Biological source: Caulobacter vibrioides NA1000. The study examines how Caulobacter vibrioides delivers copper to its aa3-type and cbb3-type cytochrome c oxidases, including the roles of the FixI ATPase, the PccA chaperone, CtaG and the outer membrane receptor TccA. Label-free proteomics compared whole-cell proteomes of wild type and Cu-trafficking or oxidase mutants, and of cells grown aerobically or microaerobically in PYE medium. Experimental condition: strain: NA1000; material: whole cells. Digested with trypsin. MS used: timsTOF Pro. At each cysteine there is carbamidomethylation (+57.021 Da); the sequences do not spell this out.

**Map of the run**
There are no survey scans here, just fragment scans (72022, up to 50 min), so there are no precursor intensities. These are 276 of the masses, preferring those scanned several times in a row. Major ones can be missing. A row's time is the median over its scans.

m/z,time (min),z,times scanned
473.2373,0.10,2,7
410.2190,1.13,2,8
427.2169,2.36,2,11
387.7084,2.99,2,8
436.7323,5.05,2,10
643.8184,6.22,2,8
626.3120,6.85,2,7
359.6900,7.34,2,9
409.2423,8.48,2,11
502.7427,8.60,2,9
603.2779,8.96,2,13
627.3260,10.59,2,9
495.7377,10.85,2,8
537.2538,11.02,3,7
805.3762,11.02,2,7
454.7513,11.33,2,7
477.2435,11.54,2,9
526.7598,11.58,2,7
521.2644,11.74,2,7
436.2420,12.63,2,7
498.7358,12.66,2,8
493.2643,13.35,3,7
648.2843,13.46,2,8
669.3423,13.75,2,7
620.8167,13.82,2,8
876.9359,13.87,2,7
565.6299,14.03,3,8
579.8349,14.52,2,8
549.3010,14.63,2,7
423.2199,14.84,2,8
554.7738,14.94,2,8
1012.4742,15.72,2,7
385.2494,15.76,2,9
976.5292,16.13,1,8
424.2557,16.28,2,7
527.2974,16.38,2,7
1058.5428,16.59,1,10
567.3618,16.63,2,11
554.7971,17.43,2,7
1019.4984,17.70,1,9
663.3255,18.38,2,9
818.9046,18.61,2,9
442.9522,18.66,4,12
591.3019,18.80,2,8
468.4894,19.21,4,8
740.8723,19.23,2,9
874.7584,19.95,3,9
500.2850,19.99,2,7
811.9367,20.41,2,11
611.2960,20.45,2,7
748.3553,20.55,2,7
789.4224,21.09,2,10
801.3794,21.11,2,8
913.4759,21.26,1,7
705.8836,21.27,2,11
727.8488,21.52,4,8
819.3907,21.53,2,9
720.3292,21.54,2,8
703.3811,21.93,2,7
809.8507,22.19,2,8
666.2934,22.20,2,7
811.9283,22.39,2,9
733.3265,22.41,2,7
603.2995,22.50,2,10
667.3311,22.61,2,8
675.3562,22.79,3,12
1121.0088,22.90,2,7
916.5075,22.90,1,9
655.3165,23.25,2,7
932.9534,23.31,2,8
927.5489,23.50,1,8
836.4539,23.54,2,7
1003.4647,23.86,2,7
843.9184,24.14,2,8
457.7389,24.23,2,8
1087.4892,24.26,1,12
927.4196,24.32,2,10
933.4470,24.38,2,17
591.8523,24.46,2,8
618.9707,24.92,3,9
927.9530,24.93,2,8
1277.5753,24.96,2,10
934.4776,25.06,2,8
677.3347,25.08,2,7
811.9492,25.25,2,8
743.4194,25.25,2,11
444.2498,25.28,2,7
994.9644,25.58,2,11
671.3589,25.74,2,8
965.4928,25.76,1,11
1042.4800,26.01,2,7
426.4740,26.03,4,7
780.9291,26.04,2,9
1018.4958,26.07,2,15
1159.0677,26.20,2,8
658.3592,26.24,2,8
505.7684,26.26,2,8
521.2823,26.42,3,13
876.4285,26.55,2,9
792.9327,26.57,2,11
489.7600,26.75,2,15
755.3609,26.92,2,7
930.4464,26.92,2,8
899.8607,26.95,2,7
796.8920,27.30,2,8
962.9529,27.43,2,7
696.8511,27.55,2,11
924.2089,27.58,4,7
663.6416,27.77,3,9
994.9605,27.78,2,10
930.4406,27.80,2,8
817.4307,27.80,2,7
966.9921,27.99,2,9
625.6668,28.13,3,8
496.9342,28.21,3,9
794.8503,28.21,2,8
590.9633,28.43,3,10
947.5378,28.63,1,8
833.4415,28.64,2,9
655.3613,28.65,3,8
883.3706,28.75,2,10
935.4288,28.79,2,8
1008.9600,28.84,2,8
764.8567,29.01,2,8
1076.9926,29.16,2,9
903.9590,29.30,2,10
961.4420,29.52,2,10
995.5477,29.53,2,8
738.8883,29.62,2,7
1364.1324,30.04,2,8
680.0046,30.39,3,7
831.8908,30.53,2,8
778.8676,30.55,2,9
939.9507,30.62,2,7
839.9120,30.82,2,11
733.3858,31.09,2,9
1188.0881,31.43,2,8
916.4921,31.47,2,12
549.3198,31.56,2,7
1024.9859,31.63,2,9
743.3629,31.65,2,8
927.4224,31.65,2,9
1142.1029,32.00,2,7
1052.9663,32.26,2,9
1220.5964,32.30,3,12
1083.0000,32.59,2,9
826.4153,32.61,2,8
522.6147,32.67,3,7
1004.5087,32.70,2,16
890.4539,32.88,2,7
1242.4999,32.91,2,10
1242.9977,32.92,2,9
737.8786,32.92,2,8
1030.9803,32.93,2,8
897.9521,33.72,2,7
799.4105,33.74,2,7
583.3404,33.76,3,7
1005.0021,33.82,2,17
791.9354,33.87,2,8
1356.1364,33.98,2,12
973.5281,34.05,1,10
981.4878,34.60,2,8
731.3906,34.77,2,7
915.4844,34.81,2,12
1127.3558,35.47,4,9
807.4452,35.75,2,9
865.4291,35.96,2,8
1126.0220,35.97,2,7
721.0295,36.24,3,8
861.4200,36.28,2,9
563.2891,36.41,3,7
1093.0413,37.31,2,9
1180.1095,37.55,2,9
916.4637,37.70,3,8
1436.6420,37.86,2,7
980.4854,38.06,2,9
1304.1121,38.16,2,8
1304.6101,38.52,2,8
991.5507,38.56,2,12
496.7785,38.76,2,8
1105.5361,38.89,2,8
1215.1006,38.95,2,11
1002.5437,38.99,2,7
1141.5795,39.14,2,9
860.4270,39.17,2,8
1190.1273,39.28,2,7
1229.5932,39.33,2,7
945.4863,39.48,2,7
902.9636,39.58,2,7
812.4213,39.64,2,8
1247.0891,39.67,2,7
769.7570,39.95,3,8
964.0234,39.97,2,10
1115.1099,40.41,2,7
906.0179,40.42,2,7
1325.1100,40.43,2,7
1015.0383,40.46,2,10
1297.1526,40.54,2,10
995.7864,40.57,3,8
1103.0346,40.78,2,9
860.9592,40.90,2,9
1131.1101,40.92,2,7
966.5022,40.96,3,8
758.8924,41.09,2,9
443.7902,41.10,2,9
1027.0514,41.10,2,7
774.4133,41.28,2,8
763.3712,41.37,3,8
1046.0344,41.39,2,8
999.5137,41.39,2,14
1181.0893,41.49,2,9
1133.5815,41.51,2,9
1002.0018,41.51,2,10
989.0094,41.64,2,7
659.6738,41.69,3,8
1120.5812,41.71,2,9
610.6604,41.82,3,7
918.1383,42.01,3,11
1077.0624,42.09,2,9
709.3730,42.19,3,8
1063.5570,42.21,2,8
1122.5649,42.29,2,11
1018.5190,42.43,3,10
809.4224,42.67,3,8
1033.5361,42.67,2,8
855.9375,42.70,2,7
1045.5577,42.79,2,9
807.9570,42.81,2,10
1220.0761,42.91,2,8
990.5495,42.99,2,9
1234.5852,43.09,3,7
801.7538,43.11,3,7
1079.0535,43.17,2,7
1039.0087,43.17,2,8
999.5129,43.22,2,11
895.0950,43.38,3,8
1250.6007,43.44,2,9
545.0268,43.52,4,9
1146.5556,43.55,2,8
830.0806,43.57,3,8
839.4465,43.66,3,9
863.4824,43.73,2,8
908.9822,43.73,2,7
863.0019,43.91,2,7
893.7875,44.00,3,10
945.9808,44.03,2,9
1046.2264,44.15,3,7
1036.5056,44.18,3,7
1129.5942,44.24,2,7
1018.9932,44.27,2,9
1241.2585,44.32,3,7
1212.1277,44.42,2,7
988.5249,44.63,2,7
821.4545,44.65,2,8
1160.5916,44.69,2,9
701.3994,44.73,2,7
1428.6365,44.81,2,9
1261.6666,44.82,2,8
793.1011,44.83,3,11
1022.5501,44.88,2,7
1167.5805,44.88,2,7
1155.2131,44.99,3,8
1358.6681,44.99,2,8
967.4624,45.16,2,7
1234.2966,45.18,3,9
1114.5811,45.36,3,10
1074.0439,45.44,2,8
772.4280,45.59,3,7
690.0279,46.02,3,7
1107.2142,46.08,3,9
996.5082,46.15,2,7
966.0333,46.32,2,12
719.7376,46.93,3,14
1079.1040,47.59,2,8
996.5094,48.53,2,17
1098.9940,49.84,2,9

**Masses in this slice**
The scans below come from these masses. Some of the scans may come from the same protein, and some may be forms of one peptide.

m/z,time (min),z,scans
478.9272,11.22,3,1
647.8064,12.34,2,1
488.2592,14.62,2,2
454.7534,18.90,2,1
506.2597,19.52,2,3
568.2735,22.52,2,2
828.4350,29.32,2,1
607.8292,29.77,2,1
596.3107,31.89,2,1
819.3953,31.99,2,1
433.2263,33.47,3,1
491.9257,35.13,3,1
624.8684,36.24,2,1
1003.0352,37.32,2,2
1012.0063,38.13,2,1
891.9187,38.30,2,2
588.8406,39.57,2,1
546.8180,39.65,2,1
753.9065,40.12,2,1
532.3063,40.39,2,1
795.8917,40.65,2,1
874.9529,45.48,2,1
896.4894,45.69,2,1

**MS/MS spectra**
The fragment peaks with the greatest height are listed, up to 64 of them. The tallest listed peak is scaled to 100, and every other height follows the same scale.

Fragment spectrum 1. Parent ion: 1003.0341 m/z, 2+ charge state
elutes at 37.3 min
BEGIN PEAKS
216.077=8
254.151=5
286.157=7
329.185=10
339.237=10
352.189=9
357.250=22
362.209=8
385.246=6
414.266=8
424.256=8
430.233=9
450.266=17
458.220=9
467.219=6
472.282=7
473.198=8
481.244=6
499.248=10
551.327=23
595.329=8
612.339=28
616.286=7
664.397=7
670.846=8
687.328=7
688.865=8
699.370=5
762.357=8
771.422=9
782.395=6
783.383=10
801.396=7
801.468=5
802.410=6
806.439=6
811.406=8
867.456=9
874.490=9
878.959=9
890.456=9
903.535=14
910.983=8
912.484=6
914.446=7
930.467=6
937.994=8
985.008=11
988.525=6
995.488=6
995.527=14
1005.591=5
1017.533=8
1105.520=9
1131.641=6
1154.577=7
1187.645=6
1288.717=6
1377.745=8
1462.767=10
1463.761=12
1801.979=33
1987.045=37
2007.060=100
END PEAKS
Proposed peptide: LASLGTSSTGLDTHLTFVGK (0.99)
Protein: Flagellin FljM (fljM, O52529) (or a close relative)
Peak identities: [(254.151, "b3-H2O+"), (357.250, "a4+"), (362.209, "internal LTF"), (385.246, "b4+"), (424.256, "b5-H2O+"), (450.266, "y4+"), (551.327, "y5+"), (612.339, "b7-H2O+"), (664.397, "y6+"), (699.370, "b8-H2O+"), (782.395, "y15++"), (801.468, "y7+"), (802.410, "y16-NH3++"), (867.456, "y17++"), (910.983, "y18++"), (937.994, "y19-NH3++"), (988.525, "b11+"), (1017.533, "y9+"), (1187.645, "y11+"), (1462.767, "y14+"), (1463.761, "y14+ isotope")]

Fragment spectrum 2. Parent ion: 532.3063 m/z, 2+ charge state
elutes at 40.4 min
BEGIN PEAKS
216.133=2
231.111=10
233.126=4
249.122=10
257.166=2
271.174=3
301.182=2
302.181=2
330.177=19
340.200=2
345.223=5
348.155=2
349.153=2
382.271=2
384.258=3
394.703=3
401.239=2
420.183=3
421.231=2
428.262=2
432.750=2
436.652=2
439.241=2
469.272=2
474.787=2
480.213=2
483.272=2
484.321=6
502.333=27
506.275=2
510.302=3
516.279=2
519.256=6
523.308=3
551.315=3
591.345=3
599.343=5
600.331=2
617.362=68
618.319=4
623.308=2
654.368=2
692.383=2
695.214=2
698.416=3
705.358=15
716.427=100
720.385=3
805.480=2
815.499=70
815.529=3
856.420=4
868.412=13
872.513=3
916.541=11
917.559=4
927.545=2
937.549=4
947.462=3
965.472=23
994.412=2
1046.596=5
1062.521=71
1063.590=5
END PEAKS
Proposed peptide: FTVVDTLLR (0.90)
Protein: Membrane alanine aminopeptidase (CCNA_01202, A0A0H3C5Y0)
Peak identities: [(231.111, "b2-H2O+"), (249.122, "b2+"), (271.174, "y2-NH3+"), (330.177, "b3-H2O+"), (384.258, "y3-NH3+"), (484.321, "y4-H2O+"), (502.333, "y4+"), (523.308, "precursor-H2O++"), (599.343, "y5-H2O+"), (600.331, "y5-NH3+"), (617.362, "y5+"), (698.416, "y6-H2O+"), (716.427, "y6+"), (815.499, "y7+"), (916.541, "y8+")]

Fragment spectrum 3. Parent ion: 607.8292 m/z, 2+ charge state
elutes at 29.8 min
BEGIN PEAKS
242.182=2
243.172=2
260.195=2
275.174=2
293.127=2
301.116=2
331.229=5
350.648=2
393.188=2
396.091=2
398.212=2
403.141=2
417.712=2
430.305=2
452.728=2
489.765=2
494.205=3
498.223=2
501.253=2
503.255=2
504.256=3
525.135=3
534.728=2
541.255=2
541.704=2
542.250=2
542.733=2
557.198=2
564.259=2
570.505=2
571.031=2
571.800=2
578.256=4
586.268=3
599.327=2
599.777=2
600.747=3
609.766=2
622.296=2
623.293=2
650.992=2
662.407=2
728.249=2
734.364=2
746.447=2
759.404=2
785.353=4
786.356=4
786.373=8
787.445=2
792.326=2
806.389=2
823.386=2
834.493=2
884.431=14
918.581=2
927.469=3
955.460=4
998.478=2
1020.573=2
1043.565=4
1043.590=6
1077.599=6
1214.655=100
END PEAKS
Proposed peptide: HGGEGALYVALK (0.99)
Protein: MuttS related protein (CCNA_03855, A0A0H3CCN6)
Peak identities: [(243.172, "y2-NH3+"), (260.195, "y2+"), (331.229, "y3+"), (393.188, "b8++"), (430.305, "y4+"), (599.327, "precursor-NH3++"), (622.296, "b7+"), (785.353, "b8+"), (834.493, "y8+"), (884.431, "b9+"), (927.469, "a10+"), (955.460, "b10+"), (1020.573, "y10+"), (1077.599, "y11+"), (1214.655, "precursor+")]

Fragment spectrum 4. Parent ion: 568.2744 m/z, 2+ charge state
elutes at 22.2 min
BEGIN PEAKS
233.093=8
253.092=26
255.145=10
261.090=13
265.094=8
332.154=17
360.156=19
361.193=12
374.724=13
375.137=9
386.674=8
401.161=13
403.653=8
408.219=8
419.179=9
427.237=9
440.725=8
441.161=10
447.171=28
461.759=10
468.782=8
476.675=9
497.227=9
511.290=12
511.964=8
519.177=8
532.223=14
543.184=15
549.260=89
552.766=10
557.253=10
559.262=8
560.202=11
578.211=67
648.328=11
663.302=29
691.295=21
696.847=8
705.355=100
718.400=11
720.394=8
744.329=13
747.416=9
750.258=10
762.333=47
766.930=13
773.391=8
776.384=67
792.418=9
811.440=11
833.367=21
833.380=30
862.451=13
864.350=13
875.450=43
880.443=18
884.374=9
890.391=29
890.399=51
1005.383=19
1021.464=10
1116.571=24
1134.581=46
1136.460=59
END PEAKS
Proposed peptide: EMVAGVSTADR (0.98)
Protein: MuttS related protein (CCNA_03855, A0A0H3CCN6)
Peak identities: [(233.093, "a2+"), (261.090, "b2+"), (360.156, "b3+"), (549.260, "y5+"), (559.262, "precursor-H2O++"), (648.328, "y6+"), (705.355, "y7+"), (776.384, "y8+"), (875.450, "y9+")]

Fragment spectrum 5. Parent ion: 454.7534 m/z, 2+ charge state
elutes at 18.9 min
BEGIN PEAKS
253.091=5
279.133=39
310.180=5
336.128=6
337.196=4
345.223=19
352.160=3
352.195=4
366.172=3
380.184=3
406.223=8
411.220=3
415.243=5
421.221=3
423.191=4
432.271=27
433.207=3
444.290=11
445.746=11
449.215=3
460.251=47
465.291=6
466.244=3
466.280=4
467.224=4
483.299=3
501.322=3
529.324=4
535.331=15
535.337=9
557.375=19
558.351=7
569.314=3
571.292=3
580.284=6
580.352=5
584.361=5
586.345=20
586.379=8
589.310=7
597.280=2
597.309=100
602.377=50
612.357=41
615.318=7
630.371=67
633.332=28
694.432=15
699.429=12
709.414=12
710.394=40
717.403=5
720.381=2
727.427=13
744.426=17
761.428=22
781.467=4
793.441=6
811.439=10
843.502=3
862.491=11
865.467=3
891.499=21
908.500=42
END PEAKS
Proposed peptide: FKRPTPY (0.99)
Protein: Membrane alanine aminopeptidase (CCNA_01202, A0A0H3C5Y0)
Peak identities: [(279.133, "y2+"), (380.184, "y3+"), (415.243, "b3-NH3+"), (432.271, "b3+"), (445.746, "precursor-H2O++"), (483.299, "internal KRPT"), (529.324, "b4+"), (602.377, "a5+"), (612.357, "b5-H2O+"), (615.318, "y5-H2O+"), (630.371, "b5+"), (633.332, "y5+"), (699.429, "a6+"), (709.414, "b6-H2O+"), (710.394, "b6-NH3+"), (727.427, "b6+"), (761.428, "y6+"), (908.500, "precursor+")]

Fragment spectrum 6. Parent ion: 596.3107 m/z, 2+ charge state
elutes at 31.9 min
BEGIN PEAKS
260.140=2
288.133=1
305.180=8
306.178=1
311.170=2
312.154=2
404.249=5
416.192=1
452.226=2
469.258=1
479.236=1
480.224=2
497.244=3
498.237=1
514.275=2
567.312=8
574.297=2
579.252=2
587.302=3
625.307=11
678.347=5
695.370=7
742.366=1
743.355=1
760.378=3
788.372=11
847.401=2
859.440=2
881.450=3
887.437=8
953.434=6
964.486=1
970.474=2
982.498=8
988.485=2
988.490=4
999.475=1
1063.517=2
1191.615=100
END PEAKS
Proposed peptide: QVT(-18.01)WQYVTGK (0.50)
Protein: Membrane alanine aminopeptidase (CCNA_01202, A0A0H3C5Y0), if the peptide is right
Peak identities: [(305.180, "y3+"), (311.170, "b3+"), (404.249, "y4+"), (479.236, "b4-H2O+"), (480.224, "b4-NH3+"), (497.244, "b4+"), (567.312, "y5+"), (587.302, "precursor-H2O++"), (625.307, "b5+"), (678.347, "y6-NH3+"), (695.370, "y6+"), (760.378, "a6+"), (788.372, "b6+"), (859.440, "a7+"), (881.450, "y7+"), (887.437, "b7+"), (964.486, "y8+"), (970.474, "b8-H2O+"), (988.490, "b8+"), (1191.615, "precursor+")]

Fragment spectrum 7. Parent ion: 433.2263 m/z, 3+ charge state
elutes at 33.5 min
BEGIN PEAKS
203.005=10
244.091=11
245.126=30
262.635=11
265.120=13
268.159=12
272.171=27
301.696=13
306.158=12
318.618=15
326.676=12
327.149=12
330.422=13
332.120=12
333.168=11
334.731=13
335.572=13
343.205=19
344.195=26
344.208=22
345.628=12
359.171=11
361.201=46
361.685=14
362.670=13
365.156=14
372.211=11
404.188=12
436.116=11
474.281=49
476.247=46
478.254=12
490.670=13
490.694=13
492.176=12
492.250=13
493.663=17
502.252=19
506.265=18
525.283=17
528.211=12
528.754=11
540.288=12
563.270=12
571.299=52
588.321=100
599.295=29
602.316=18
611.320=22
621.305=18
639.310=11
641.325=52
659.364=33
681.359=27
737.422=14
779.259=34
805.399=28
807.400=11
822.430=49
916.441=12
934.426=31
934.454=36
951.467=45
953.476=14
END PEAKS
Proposed peptide: AFKEYANLWR (0.99)
Protein: Membrane alanine aminopeptidase (CCNA_01202, A0A0H3C5Y0)
Peak identities: [(361.201, "y2+"), (404.188, "b7-NH3++"), (474.281, "y3+"), (476.247, "b4+"), (540.288, "y8++"), (571.299, "y4-NH3+"), (588.321, "y4+"), (611.320, "a5+"), (621.305, "b5-H2O+"), (639.310, "b5+"), (659.364, "y5+"), (805.399, "y6-NH3+"), (822.430, "y6+"), (934.454, "y7-NH3+"), (951.467, "y7+")]

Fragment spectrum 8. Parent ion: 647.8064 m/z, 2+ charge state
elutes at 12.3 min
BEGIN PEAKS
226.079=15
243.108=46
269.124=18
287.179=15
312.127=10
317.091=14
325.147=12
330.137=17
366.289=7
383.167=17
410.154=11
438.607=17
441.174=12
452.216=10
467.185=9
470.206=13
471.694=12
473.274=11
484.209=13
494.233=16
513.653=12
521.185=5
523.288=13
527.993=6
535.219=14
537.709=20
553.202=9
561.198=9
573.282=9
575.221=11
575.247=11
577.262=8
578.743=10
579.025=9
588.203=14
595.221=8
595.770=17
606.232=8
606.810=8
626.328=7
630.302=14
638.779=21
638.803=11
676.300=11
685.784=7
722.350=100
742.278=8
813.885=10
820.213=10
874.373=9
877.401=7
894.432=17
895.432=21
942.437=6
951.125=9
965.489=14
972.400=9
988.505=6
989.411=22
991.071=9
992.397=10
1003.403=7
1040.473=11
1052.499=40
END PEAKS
Proposed peptide: NQSATAGSM(+15.99)NAVK (0.90)
Protein: Flagellin FljM (fljM, O52529)
Peak identities: [(226.079, "b2-NH3+"), (243.108, "b2+"), (312.127, "b3-H2O+"), (330.137, "b3+"), (383.167, "b4-H2O+"), (484.209, "b5-H2O+"), (638.803, "precursor-H2O++"), (722.350, "y7+"), (877.401, "y9-NH3+"), (894.432, "y9+"), (988.505, "y11-CH4SO+"), (1052.499, "y11+")]

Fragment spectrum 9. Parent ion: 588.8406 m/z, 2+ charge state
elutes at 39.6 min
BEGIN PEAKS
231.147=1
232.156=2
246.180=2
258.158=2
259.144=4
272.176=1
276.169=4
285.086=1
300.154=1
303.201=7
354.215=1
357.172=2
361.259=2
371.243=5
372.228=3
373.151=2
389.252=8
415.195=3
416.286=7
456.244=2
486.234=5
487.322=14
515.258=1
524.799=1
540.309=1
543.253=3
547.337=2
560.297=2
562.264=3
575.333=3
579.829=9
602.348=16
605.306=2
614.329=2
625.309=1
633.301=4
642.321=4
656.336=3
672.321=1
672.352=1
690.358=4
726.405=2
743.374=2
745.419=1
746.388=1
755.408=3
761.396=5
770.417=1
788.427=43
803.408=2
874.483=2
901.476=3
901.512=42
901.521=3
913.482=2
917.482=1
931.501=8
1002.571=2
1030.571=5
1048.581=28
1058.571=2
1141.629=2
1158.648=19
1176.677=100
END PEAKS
Proposed peptide: KFIWDALGVK (0.99)
Protein: Membrane alanine aminopeptidase (CCNA_01202, A0A0H3C5Y0)
Peak identities: [(246.180, "y2+"), (258.158, "b2-H2O+"), (259.144, "b2-NH3+"), (276.169, "b2+"), (300.154, "internal DAL"), (303.201, "y3+"), (361.259, "a3+"), (371.243, "b3-H2O+"), (372.228, "b3-NH3+"), (373.151, "internal WDA"), (389.252, "b3+"), (415.195, "internal IWD"), (416.286, "y4+"), (486.234, "internal IWDA"), (487.322, "y5+"), (524.799, "y9++"), (547.337, "a4+"), (562.264, "internal FIWD"), (575.333, "b4+"), (579.829, "precursor-H2O++"), (602.348, "y6+"), (672.352, "b5-H2O+"), (690.358, "b5+"), (761.396, "b6+"), (770.417, "y7-H2O+"), (788.427, "y7+"), (874.483, "b7+"), (901.512, "y8+"), (913.482, "b8-H2O+"), (931.501, "b8+"), (1002.571, "a9+"), (1030.571, "b9+"), (1048.581, "y9+"), (1176.677, "precursor+")]

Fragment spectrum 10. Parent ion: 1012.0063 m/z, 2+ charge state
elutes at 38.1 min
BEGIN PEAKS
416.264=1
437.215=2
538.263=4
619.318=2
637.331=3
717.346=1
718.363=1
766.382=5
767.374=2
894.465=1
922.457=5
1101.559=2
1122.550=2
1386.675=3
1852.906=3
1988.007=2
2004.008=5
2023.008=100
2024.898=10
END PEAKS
Proposed peptide: LGHETVEGVAEALDADGALR (0.90)
Protein: biotin--[biotin carboxyl-carrier protein] ligase (CCNA_02014, A0A0H3C9M0)
Peak identities: [(416.264, "y4+"), (437.215, "b4+"), (538.263, "b5+"), (619.318, "b6-H2O+"), (637.331, "b6+"), (717.346, "y7+"), (766.382, "b7+"), (894.465, "a9+"), (922.457, "b9+"), (1101.559, "y11+"), (1122.550, "b11+"), (1386.675, "y14+"), (1852.906, "y18+"), (2023.008, "precursor+")]

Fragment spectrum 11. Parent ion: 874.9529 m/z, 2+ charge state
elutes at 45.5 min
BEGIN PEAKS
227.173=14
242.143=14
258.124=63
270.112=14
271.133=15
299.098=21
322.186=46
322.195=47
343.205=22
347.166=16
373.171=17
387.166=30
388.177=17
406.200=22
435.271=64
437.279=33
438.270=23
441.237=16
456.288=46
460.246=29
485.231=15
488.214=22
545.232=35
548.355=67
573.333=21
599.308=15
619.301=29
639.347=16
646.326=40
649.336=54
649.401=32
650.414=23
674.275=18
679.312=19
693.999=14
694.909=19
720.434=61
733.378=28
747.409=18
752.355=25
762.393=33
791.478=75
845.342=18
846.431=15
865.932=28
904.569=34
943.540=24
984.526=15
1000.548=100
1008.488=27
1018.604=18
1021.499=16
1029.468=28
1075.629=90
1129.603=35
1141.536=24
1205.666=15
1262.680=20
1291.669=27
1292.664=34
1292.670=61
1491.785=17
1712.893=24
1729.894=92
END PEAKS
Proposed peptide: AWETGEGNLAATLLFR (0.99)
Protein: biotin--[biotin carboxyl-carrier protein] ligase (CCNA_02014, A0A0H3C9M0)
Peak identities: [(258.124, "b2+"), (322.186, "y2+"), (387.166, "b3+"), (435.271, "y3+"), (488.214, "b4+"), (545.232, "b5+"), (548.355, "y4+"), (649.401, "y5+"), (674.275, "b6+"), (720.434, "y6+"), (791.478, "y7+"), (845.342, "b8+"), (904.569, "y8+"), (1018.604, "y9+"), (1029.468, "b10+"), (1075.629, "y10+"), (1491.785, "y14+")]

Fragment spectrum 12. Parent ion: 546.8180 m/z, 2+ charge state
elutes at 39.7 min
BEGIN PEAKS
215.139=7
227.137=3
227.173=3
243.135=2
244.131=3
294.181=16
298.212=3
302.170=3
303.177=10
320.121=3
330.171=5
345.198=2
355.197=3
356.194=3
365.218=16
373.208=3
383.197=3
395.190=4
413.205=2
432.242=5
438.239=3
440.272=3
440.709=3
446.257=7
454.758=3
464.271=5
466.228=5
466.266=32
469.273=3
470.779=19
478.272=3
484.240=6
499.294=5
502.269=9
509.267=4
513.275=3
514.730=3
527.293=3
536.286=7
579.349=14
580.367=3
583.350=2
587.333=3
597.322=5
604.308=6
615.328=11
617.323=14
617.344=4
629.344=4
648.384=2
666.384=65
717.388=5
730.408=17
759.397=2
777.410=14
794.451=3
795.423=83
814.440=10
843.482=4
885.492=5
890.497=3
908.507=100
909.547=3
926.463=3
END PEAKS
Proposed peptide: AILESLTAFK (0.99)
Protein: Delta-aminolevulinic acid dehydratase (CCNA_01409, A0A0H3C809)
Peak identities: [(215.139, "internal LT"), (243.135, "internal LE"), (294.181, "y2+"), (298.212, "b3+"), (302.170, "internal SLT"), (365.218, "y3+"), (373.208, "internal SLTA"), (454.758, "y8++"), (466.266, "y4+"), (579.349, "y5+"), (666.384, "y6+"), (777.410, "y7-H2O+"), (795.423, "y7+"), (890.497, "y8-H2O+"), (908.507, "y8+")]

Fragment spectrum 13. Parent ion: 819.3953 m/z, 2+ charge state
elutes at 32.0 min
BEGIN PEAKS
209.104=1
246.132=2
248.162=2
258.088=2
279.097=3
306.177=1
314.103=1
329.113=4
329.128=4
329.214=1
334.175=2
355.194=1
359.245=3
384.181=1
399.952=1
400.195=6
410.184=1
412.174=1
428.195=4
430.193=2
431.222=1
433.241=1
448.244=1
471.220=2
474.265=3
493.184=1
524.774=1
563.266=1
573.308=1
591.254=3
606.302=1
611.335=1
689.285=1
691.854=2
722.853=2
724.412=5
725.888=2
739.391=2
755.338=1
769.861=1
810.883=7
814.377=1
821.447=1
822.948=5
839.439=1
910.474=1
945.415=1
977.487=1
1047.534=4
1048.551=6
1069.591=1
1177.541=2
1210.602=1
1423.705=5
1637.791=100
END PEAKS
Proposed peptide: VDYDVAVRLDEDTK (0.90)
Protein: Membrane alanine aminopeptidase (CCNA_01202, A0A0H3C5Y0)
Peak identities: [(248.162, "y2+"), (493.184, "b4+"), (573.308, "y10++"), (769.861, "y13++"), (810.883, "precursor-NH3++"), (1423.705, "y12+"), (1637.791, "precursor+")]

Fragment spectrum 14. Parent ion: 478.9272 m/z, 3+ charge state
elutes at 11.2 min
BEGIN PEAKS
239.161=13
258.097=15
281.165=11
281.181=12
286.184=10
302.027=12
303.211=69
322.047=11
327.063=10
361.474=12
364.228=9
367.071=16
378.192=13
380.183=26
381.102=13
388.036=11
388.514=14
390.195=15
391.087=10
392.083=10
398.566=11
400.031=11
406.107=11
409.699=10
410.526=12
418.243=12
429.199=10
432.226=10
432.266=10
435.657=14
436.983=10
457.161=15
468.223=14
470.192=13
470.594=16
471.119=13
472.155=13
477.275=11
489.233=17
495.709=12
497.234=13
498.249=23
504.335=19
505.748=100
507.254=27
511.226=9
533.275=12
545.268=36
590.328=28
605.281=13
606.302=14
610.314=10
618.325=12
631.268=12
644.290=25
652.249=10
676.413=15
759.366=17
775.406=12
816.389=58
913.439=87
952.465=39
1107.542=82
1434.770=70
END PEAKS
Proposed peptide: AKKPPPGPEDDKR (0.99)
Protein: MuttS related protein (CCNA_03855, A0A0H3CCN6)
Peak identities: [(286.184, "y2-NH3+"), (303.211, "y2+"), (380.183, "y6++"), (418.243, "y3+"), (497.234, "y9-NH3++"), (504.335, "b5-H2O+"), (505.748, "y9++"), (533.275, "y4+"), (545.268, "y10-H2O++"), (618.325, "y11++"), (644.290, "y5-H2O+"), (676.413, "b7+"), (759.366, "y6+"), (816.389, "y7+"), (913.439, "y8+"), (1107.542, "y10+"), (1434.770, "precursor+")]

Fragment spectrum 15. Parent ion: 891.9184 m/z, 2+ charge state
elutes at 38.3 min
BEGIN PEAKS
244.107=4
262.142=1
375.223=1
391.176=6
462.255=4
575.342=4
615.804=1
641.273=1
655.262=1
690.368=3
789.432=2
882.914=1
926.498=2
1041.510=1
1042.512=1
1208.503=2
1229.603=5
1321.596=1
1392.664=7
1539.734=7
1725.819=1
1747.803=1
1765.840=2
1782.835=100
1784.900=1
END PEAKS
Proposed peptide: GWFYSTDHVDISLDK (0.99)
Protein: Membrane alanine aminopeptidase (CCNA_01202, A0A0H3C5Y0)
Peak identities: [(244.107, "b2+"), (262.142, "y2+"), (375.223, "y3+"), (391.176, "b3+"), (462.255, "y4+"), (575.342, "y5+"), (641.273, "b5+"), (690.368, "y6+"), (789.432, "y7+"), (882.914, "precursor-H2O++"), (926.498, "y8+"), (1041.510, "y9+"), (1042.512, "y9+ isotope"), (1208.503, "b10+"), (1229.603, "y11+"), (1321.596, "b11+"), (1392.664, "y12+"), (1539.734, "y13+"), (1725.819, "y14+"), (1782.835, "precursor+")]

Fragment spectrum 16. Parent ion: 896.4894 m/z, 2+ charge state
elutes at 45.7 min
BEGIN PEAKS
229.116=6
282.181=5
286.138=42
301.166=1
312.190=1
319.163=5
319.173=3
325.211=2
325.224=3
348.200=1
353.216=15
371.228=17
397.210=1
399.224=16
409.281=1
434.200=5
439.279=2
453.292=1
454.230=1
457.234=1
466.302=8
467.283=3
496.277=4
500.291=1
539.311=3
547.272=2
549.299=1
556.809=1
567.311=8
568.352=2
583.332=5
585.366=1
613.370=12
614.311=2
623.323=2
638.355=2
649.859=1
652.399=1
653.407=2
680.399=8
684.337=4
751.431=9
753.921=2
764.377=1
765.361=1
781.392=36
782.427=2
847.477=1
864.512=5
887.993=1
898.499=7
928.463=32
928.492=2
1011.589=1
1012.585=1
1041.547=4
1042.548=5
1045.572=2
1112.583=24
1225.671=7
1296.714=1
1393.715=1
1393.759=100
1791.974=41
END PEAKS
Proposed peptide: DLGIPAIAIFPHIDGSR (0.99)
Protein: Delta-aminolevulinic acid dehydratase (CCNA_01409, A0A0H3C809)
Peak identities: [(229.116, "b2+"), (282.181, "internal IPA"), (286.138, "b3+"), (301.166, "y3-H2O+"), (319.173, "y3+"), (348.200, "internal PHI"), (353.216, "internal PAIA"), (371.228, "a4+"), (399.224, "b4+"), (434.200, "y4+"), (466.302, "internal PAIAI"), (496.277, "b5+"), (549.299, "b6-H2O+"), (567.311, "b6+"), (613.370, "internal PAIAIF"), (652.399, "a7+"), (680.399, "b7+"), (684.337, "y6+"), (751.431, "b8+"), (753.921, "y14++"), (764.377, "y7-NH3+"), (781.392, "y7+"), (782.427, "y15++"), (864.512, "b9+"), (887.993, "precursor-NH3++"), (928.463, "y8+"), (1011.589, "b10+"), (1012.585, "b10+ isotope"), (1041.547, "y9+"), (1042.548, "y9+ isotope"), (1112.583, "y10+"), (1225.671, "y11+"), (1296.714, "y12+"), (1393.759, "y13+"), (1791.974, "precursor+")]

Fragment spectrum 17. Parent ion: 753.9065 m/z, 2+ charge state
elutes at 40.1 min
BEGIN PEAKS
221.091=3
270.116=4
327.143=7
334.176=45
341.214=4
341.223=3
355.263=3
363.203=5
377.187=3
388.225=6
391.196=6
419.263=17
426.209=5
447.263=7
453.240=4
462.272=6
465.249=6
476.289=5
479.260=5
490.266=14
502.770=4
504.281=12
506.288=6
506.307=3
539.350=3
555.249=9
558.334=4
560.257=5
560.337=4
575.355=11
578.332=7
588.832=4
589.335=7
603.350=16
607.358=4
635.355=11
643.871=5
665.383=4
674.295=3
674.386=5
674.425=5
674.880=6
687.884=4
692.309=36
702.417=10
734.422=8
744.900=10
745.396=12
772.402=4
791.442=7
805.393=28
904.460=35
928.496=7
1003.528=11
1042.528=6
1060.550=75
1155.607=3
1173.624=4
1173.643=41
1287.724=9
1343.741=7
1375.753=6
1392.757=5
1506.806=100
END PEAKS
Proposed peptide: YGLIGVVIHEVGHN (0.99)
Protein: Membrane alanine aminopeptidase (CCNA_01202, A0A0H3C5Y0)
Peak identities: [(221.091, "b2+"), (270.116, "y2+"), (327.143, "y3+"), (334.176, "b3+"), (419.263, "a4+"), (426.209, "y4+"), (447.263, "b4+"), (476.289, "a5+"), (479.260, "internal VIHE"), (504.281, "b5+"), (555.249, "y5+"), (575.355, "a6+"), (603.350, "b6+"), (635.355, "y12-NH3++"), (643.871, "y12++"), (674.295, "y6-H2O+"), (674.425, "a7+"), (687.884, "b13++"), (692.309, "y6+"), (702.417, "b7+"), (744.900, "precursor-H2O++"), (745.396, "precursor-NH3++"), (805.393, "y7+"), (904.460, "y8+"), (1003.528, "y9+"), (1060.550, "y10+"), (1173.643, "y11+"), (1343.741, "y13+"), (1506.806, "precursor+")]

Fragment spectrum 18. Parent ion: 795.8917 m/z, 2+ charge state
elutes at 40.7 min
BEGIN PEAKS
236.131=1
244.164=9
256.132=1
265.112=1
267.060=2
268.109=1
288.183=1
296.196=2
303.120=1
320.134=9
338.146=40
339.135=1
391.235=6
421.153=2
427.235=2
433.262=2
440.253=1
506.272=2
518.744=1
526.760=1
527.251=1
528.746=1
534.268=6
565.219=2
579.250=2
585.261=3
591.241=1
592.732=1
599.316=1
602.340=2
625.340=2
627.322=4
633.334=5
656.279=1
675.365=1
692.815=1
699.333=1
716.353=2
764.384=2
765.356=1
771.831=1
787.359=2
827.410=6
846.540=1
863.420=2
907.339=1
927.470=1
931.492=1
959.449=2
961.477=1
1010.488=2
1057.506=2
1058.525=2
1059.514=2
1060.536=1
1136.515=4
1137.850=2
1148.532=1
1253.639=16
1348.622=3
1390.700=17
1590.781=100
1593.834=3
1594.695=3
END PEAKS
Proposed peptide: AEHPVVMAMSFFPK (0.99)
Protein: Membrane alanine aminopeptidase (CCNA_01202, A0A0H3C5Y0)
Peak identities: [(244.164, "y2+"), (296.196, "internal PVV"), (320.134, "b3-H2O+"), (338.146, "b3+"), (391.235, "y3+"), (427.235, "internal PVVM"), (506.272, "a5+"), (527.251, "b10++"), (534.268, "b5+"), (625.340, "y5+"), (627.322, "y11++"), (633.334, "b6+"), (764.384, "b7+"), (827.410, "y7+"), (1057.506, "y9+"), (1253.639, "y11+"), (1390.700, "y12+"), (1590.781, "precursor+")]

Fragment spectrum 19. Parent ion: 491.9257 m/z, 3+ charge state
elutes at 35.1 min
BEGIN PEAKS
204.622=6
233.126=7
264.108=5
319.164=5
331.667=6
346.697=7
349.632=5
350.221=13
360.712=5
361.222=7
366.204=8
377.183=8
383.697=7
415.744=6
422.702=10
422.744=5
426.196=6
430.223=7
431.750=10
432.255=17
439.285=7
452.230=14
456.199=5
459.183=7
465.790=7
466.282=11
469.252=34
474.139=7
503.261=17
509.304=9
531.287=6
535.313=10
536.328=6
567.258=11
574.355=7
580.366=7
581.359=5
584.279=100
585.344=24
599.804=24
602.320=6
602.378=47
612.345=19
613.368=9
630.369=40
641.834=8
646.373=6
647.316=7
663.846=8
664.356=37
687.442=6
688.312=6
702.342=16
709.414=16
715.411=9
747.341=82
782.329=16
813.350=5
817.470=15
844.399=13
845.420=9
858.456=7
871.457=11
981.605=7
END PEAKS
Proposed peptide: FKRPTPYDFFR (0.99)
Protein: Membrane alanine aminopeptidase (CCNA_01202, A0A0H3C5Y0)
Peak identities: [(422.702, "y6++"), (452.230, "y3-NH3+"), (469.252, "y3+"), (503.261, "b8++"), (567.258, "y4-NH3+"), (584.279, "y4+"), (599.804, "y9++"), (602.378, "a5+"), (630.369, "b5+"), (663.846, "y10++"), (709.414, "b6-H2O+"), (747.341, "y5+"), (844.399, "y6+")]

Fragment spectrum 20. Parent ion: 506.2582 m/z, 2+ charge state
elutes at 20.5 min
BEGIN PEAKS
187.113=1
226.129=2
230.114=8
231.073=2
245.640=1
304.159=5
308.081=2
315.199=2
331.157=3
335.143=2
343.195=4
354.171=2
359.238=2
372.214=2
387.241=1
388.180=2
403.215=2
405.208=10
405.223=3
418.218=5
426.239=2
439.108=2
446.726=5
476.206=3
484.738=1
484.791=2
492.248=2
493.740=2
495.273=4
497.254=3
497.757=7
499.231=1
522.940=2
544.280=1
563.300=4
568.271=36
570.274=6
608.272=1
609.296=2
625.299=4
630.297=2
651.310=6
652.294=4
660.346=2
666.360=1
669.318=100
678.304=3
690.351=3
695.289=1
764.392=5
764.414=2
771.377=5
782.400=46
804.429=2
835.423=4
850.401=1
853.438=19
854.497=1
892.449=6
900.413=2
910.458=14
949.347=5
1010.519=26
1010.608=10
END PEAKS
Proposed peptide: TGALTYTER (0.99)
Protein: Membrane alanine aminopeptidase (CCNA_01202, A0A0H3C5Y0)
Peak identities: [(230.114, "b3+"), (304.159, "y2+"), (315.199, "a4+"), (343.195, "b4+"), (388.180, "y3-NH3+"), (405.208, "y3+"), (418.218, "y7-H2O++"), (426.239, "b5-H2O+"), (446.726, "y8-H2O++"), (497.254, "precursor-H2O++"), (568.271, "y4+"), (651.310, "y5-H2O+"), (652.294, "y5-NH3+"), (669.318, "y5+"), (690.351, "b7-H2O+"), (764.392, "y6-H2O+"), (782.400, "y6+"), (835.423, "y7-H2O+"), (853.438, "y7+"), (892.449, "y8-H2O+"), (910.458, "y8+")]

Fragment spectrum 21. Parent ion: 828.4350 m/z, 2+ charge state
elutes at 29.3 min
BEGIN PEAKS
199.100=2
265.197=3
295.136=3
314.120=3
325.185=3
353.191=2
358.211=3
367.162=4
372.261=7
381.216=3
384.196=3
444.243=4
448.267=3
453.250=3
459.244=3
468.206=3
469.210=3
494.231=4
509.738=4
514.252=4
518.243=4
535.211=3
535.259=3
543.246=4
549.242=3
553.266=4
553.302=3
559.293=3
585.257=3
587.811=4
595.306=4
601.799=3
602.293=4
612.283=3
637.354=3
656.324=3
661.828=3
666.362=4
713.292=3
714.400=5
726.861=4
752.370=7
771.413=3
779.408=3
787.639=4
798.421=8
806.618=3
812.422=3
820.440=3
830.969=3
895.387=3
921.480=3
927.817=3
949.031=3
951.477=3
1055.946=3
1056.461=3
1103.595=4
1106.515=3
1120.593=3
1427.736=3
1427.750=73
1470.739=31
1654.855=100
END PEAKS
Proposed peptide: VEPGGLGTFPAEEPKK (0.90)
Protein: Membrane alanine aminopeptidase (CCNA_01202, A0A0H3C5Y0)
Peak identities: [(372.261, "y3+"), (553.302, "b6+"), (637.354, "y12++"), (798.421, "y7+"), (1103.595, "y10+"), (1427.750, "y14+")]

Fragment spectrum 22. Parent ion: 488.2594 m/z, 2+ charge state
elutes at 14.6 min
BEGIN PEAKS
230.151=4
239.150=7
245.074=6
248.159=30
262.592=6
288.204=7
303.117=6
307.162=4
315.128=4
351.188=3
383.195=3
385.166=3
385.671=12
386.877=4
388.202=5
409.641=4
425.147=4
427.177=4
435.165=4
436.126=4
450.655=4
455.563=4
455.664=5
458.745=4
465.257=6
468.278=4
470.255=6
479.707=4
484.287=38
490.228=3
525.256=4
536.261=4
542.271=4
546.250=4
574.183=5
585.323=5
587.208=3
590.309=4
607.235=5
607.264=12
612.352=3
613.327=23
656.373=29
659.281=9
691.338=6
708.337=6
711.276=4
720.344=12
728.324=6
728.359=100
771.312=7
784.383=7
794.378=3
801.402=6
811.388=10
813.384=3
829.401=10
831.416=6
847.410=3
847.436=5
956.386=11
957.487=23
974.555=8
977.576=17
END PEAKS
Proposed peptide: VRLDEDTK (0.99)
Protein: Membrane alanine aminopeptidase (CCNA_01202, A0A0H3C5Y0)
Peak identities: [(230.151, "y2-H2O+"), (239.150, "b2-NH3+"), (245.074, "internal DE"), (248.159, "y2+"), (484.287, "b4+"), (607.264, "y5+"), (613.327, "b5+"), (720.344, "y6+"), (728.359, "b6+"), (811.388, "b7-H2O+"), (829.401, "b7+")]

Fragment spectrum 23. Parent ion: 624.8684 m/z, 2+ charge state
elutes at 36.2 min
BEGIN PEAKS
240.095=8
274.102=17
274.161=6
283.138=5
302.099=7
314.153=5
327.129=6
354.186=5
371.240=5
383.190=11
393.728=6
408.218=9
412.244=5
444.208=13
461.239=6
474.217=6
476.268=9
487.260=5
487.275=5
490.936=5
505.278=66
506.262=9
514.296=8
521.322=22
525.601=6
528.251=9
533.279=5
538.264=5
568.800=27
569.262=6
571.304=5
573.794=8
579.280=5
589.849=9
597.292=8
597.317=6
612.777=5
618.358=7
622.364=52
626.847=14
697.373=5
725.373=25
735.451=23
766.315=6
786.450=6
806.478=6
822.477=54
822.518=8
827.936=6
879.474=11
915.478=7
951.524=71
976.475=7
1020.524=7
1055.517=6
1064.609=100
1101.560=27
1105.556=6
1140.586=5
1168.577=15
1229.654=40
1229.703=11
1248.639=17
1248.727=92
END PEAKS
Relative to scan 12, the neutral mass is about 156.10 Da heavier. Moved by the same mass: that scan's y3+ to 521.322 (y4+ here), y4+ to 622.364 (y5+ here), y5+ to 735.451 (y6+ here), y6+ to 822.477 (y7+ here), y7+ to 951.524 (y8+ here).
Proposed peptide: AILESLTAFKR (0.99)
Protein: Delta-aminolevulinic acid dehydratase (CCNA_01409, A0A0H3C809)
Peak identities: [(476.268, "y8++"), (514.296, "b5+"), (521.322, "y4+"), (622.364, "y5+"), (735.451, "y6+"), (822.477, "y7+"), (951.524, "y8+"), (1064.609, "y9+"), (1248.727, "precursor+")]

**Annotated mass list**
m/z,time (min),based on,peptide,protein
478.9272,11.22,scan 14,AKKPPPGPEDDKR,MuttS related protein (A0A0H3CCN6)
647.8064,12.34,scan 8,NQSATAGSM(+15.99)NAVK,fljM
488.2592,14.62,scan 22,VRLDEDTK,Membrane alanine aminopeptidase (A0A0H3C5Y0)
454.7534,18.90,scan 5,FKRPTPY,Membrane alanine aminopeptidase (A0A0H3C5Y0)
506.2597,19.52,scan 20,TGALTYTER,Membrane alanine aminopeptidase (A0A0H3C5Y0)
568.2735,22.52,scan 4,EMVAGVSTADR,MuttS related protein (A0A0H3CCN6)
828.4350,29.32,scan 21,VEPGGLGTFPAEEPKK,Membrane alanine aminopeptidase (A0A0H3C5Y0)
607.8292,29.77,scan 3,HGGEGALYVALK,MuttS related protein (A0A0H3CCN6)
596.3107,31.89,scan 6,QVT(-18.01)WQYVTGK (uncertain),"Membrane alanine aminopeptidase (A0A0H3C5Y0), if the peptide is right"
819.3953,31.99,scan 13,VDYDVAVRLDEDTK,Membrane alanine aminopeptidase (A0A0H3C5Y0)
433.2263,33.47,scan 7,AFKEYANLWR,Membrane alanine aminopeptidase (A0A0H3C5Y0)
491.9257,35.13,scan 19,FKRPTPYDFFR,Membrane alanine aminopeptidase (A0A0H3C5Y0)
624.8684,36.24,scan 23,AILESLTAFKR,Delta-aminolevulinic acid dehydratase (A0A0H3C809)
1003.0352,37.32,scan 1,LASLGTSSTGLDTHLTFVGK,fljM (or a close relative)
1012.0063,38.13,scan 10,LGHETVEGVAEALDADGALR,biotin--[biotin carboxyl-carrier protein] ligase (A0A0H3C9M0)
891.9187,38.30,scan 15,GWFYSTDHVDISLDK,Membrane alanine aminopeptidase (A0A0H3C5Y0)
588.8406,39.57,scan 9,KFIWDALGVK,Membrane alanine aminopeptidase (A0A0H3C5Y0)
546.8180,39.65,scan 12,AILESLTAFK,Delta-aminolevulinic acid dehydratase (A0A0H3C809)
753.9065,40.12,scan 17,YGLIGVVIHEVGHN,Membrane alanine aminopeptidase (A0A0H3C5Y0)
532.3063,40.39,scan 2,FTVVDTLLR,Membrane alanine aminopeptidase (A0A0H3C5Y0)
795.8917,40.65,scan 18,AEHPVVMAMSFFPK,Membrane alanine aminopeptidase (A0A0H3C5Y0)
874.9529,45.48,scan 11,AWETGEGNLAATLLFR,biotin--[biotin carboxyl-carrier protein] ligase (A0A0H3C9M0)
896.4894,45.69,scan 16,DLGIPAIAIFPHIDGSR,Delta-aminolevulinic acid dehydratase (A0A0H3C809)

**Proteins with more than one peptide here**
- Scans 1 and 8: 2 peptides of Flagellin FljM (fljM, O52529). These scans cover residues 54-66 and 201-220 of its 273 residues. 1 of the peptides could also come from a close relative.
- Scans 2, 5, 7, 9, 13, 15, 17, 18, 19, 20, 21 and 22: 12 peptides of Membrane alanine aminopeptidase (CCNA_01202, A0A0H3C5Y0). These scans cover residues 71-84, 163-171, 339-348, 354-367, 428-436, 439-452, 548-568, 584-598 and 787-802 of its 807 residues. Scan 6 may belong here too.
- Scans 3, 4 and 14: 3 peptides of MuttS related protein (CCNA_03855, A0A0H3CCN6). These scans cover residues 2-14, 163-173 and 175-186 of its 189 residues.
- Scans 10 and 11: 2 peptides of biotin--[biotin carboxyl-carrier protein] ligase (CCNA_02014, A0A0H3C9M0). These scans cover residues 54-69 and 210-229 of its 250 residues.
- Scans 12, 16 and 23: 3 peptides of Delta-aminolevulinic acid dehydratase (CCNA_01409, A0A0H3C809). These scans cover residues 75-91 and 304-314 of its 334 residues.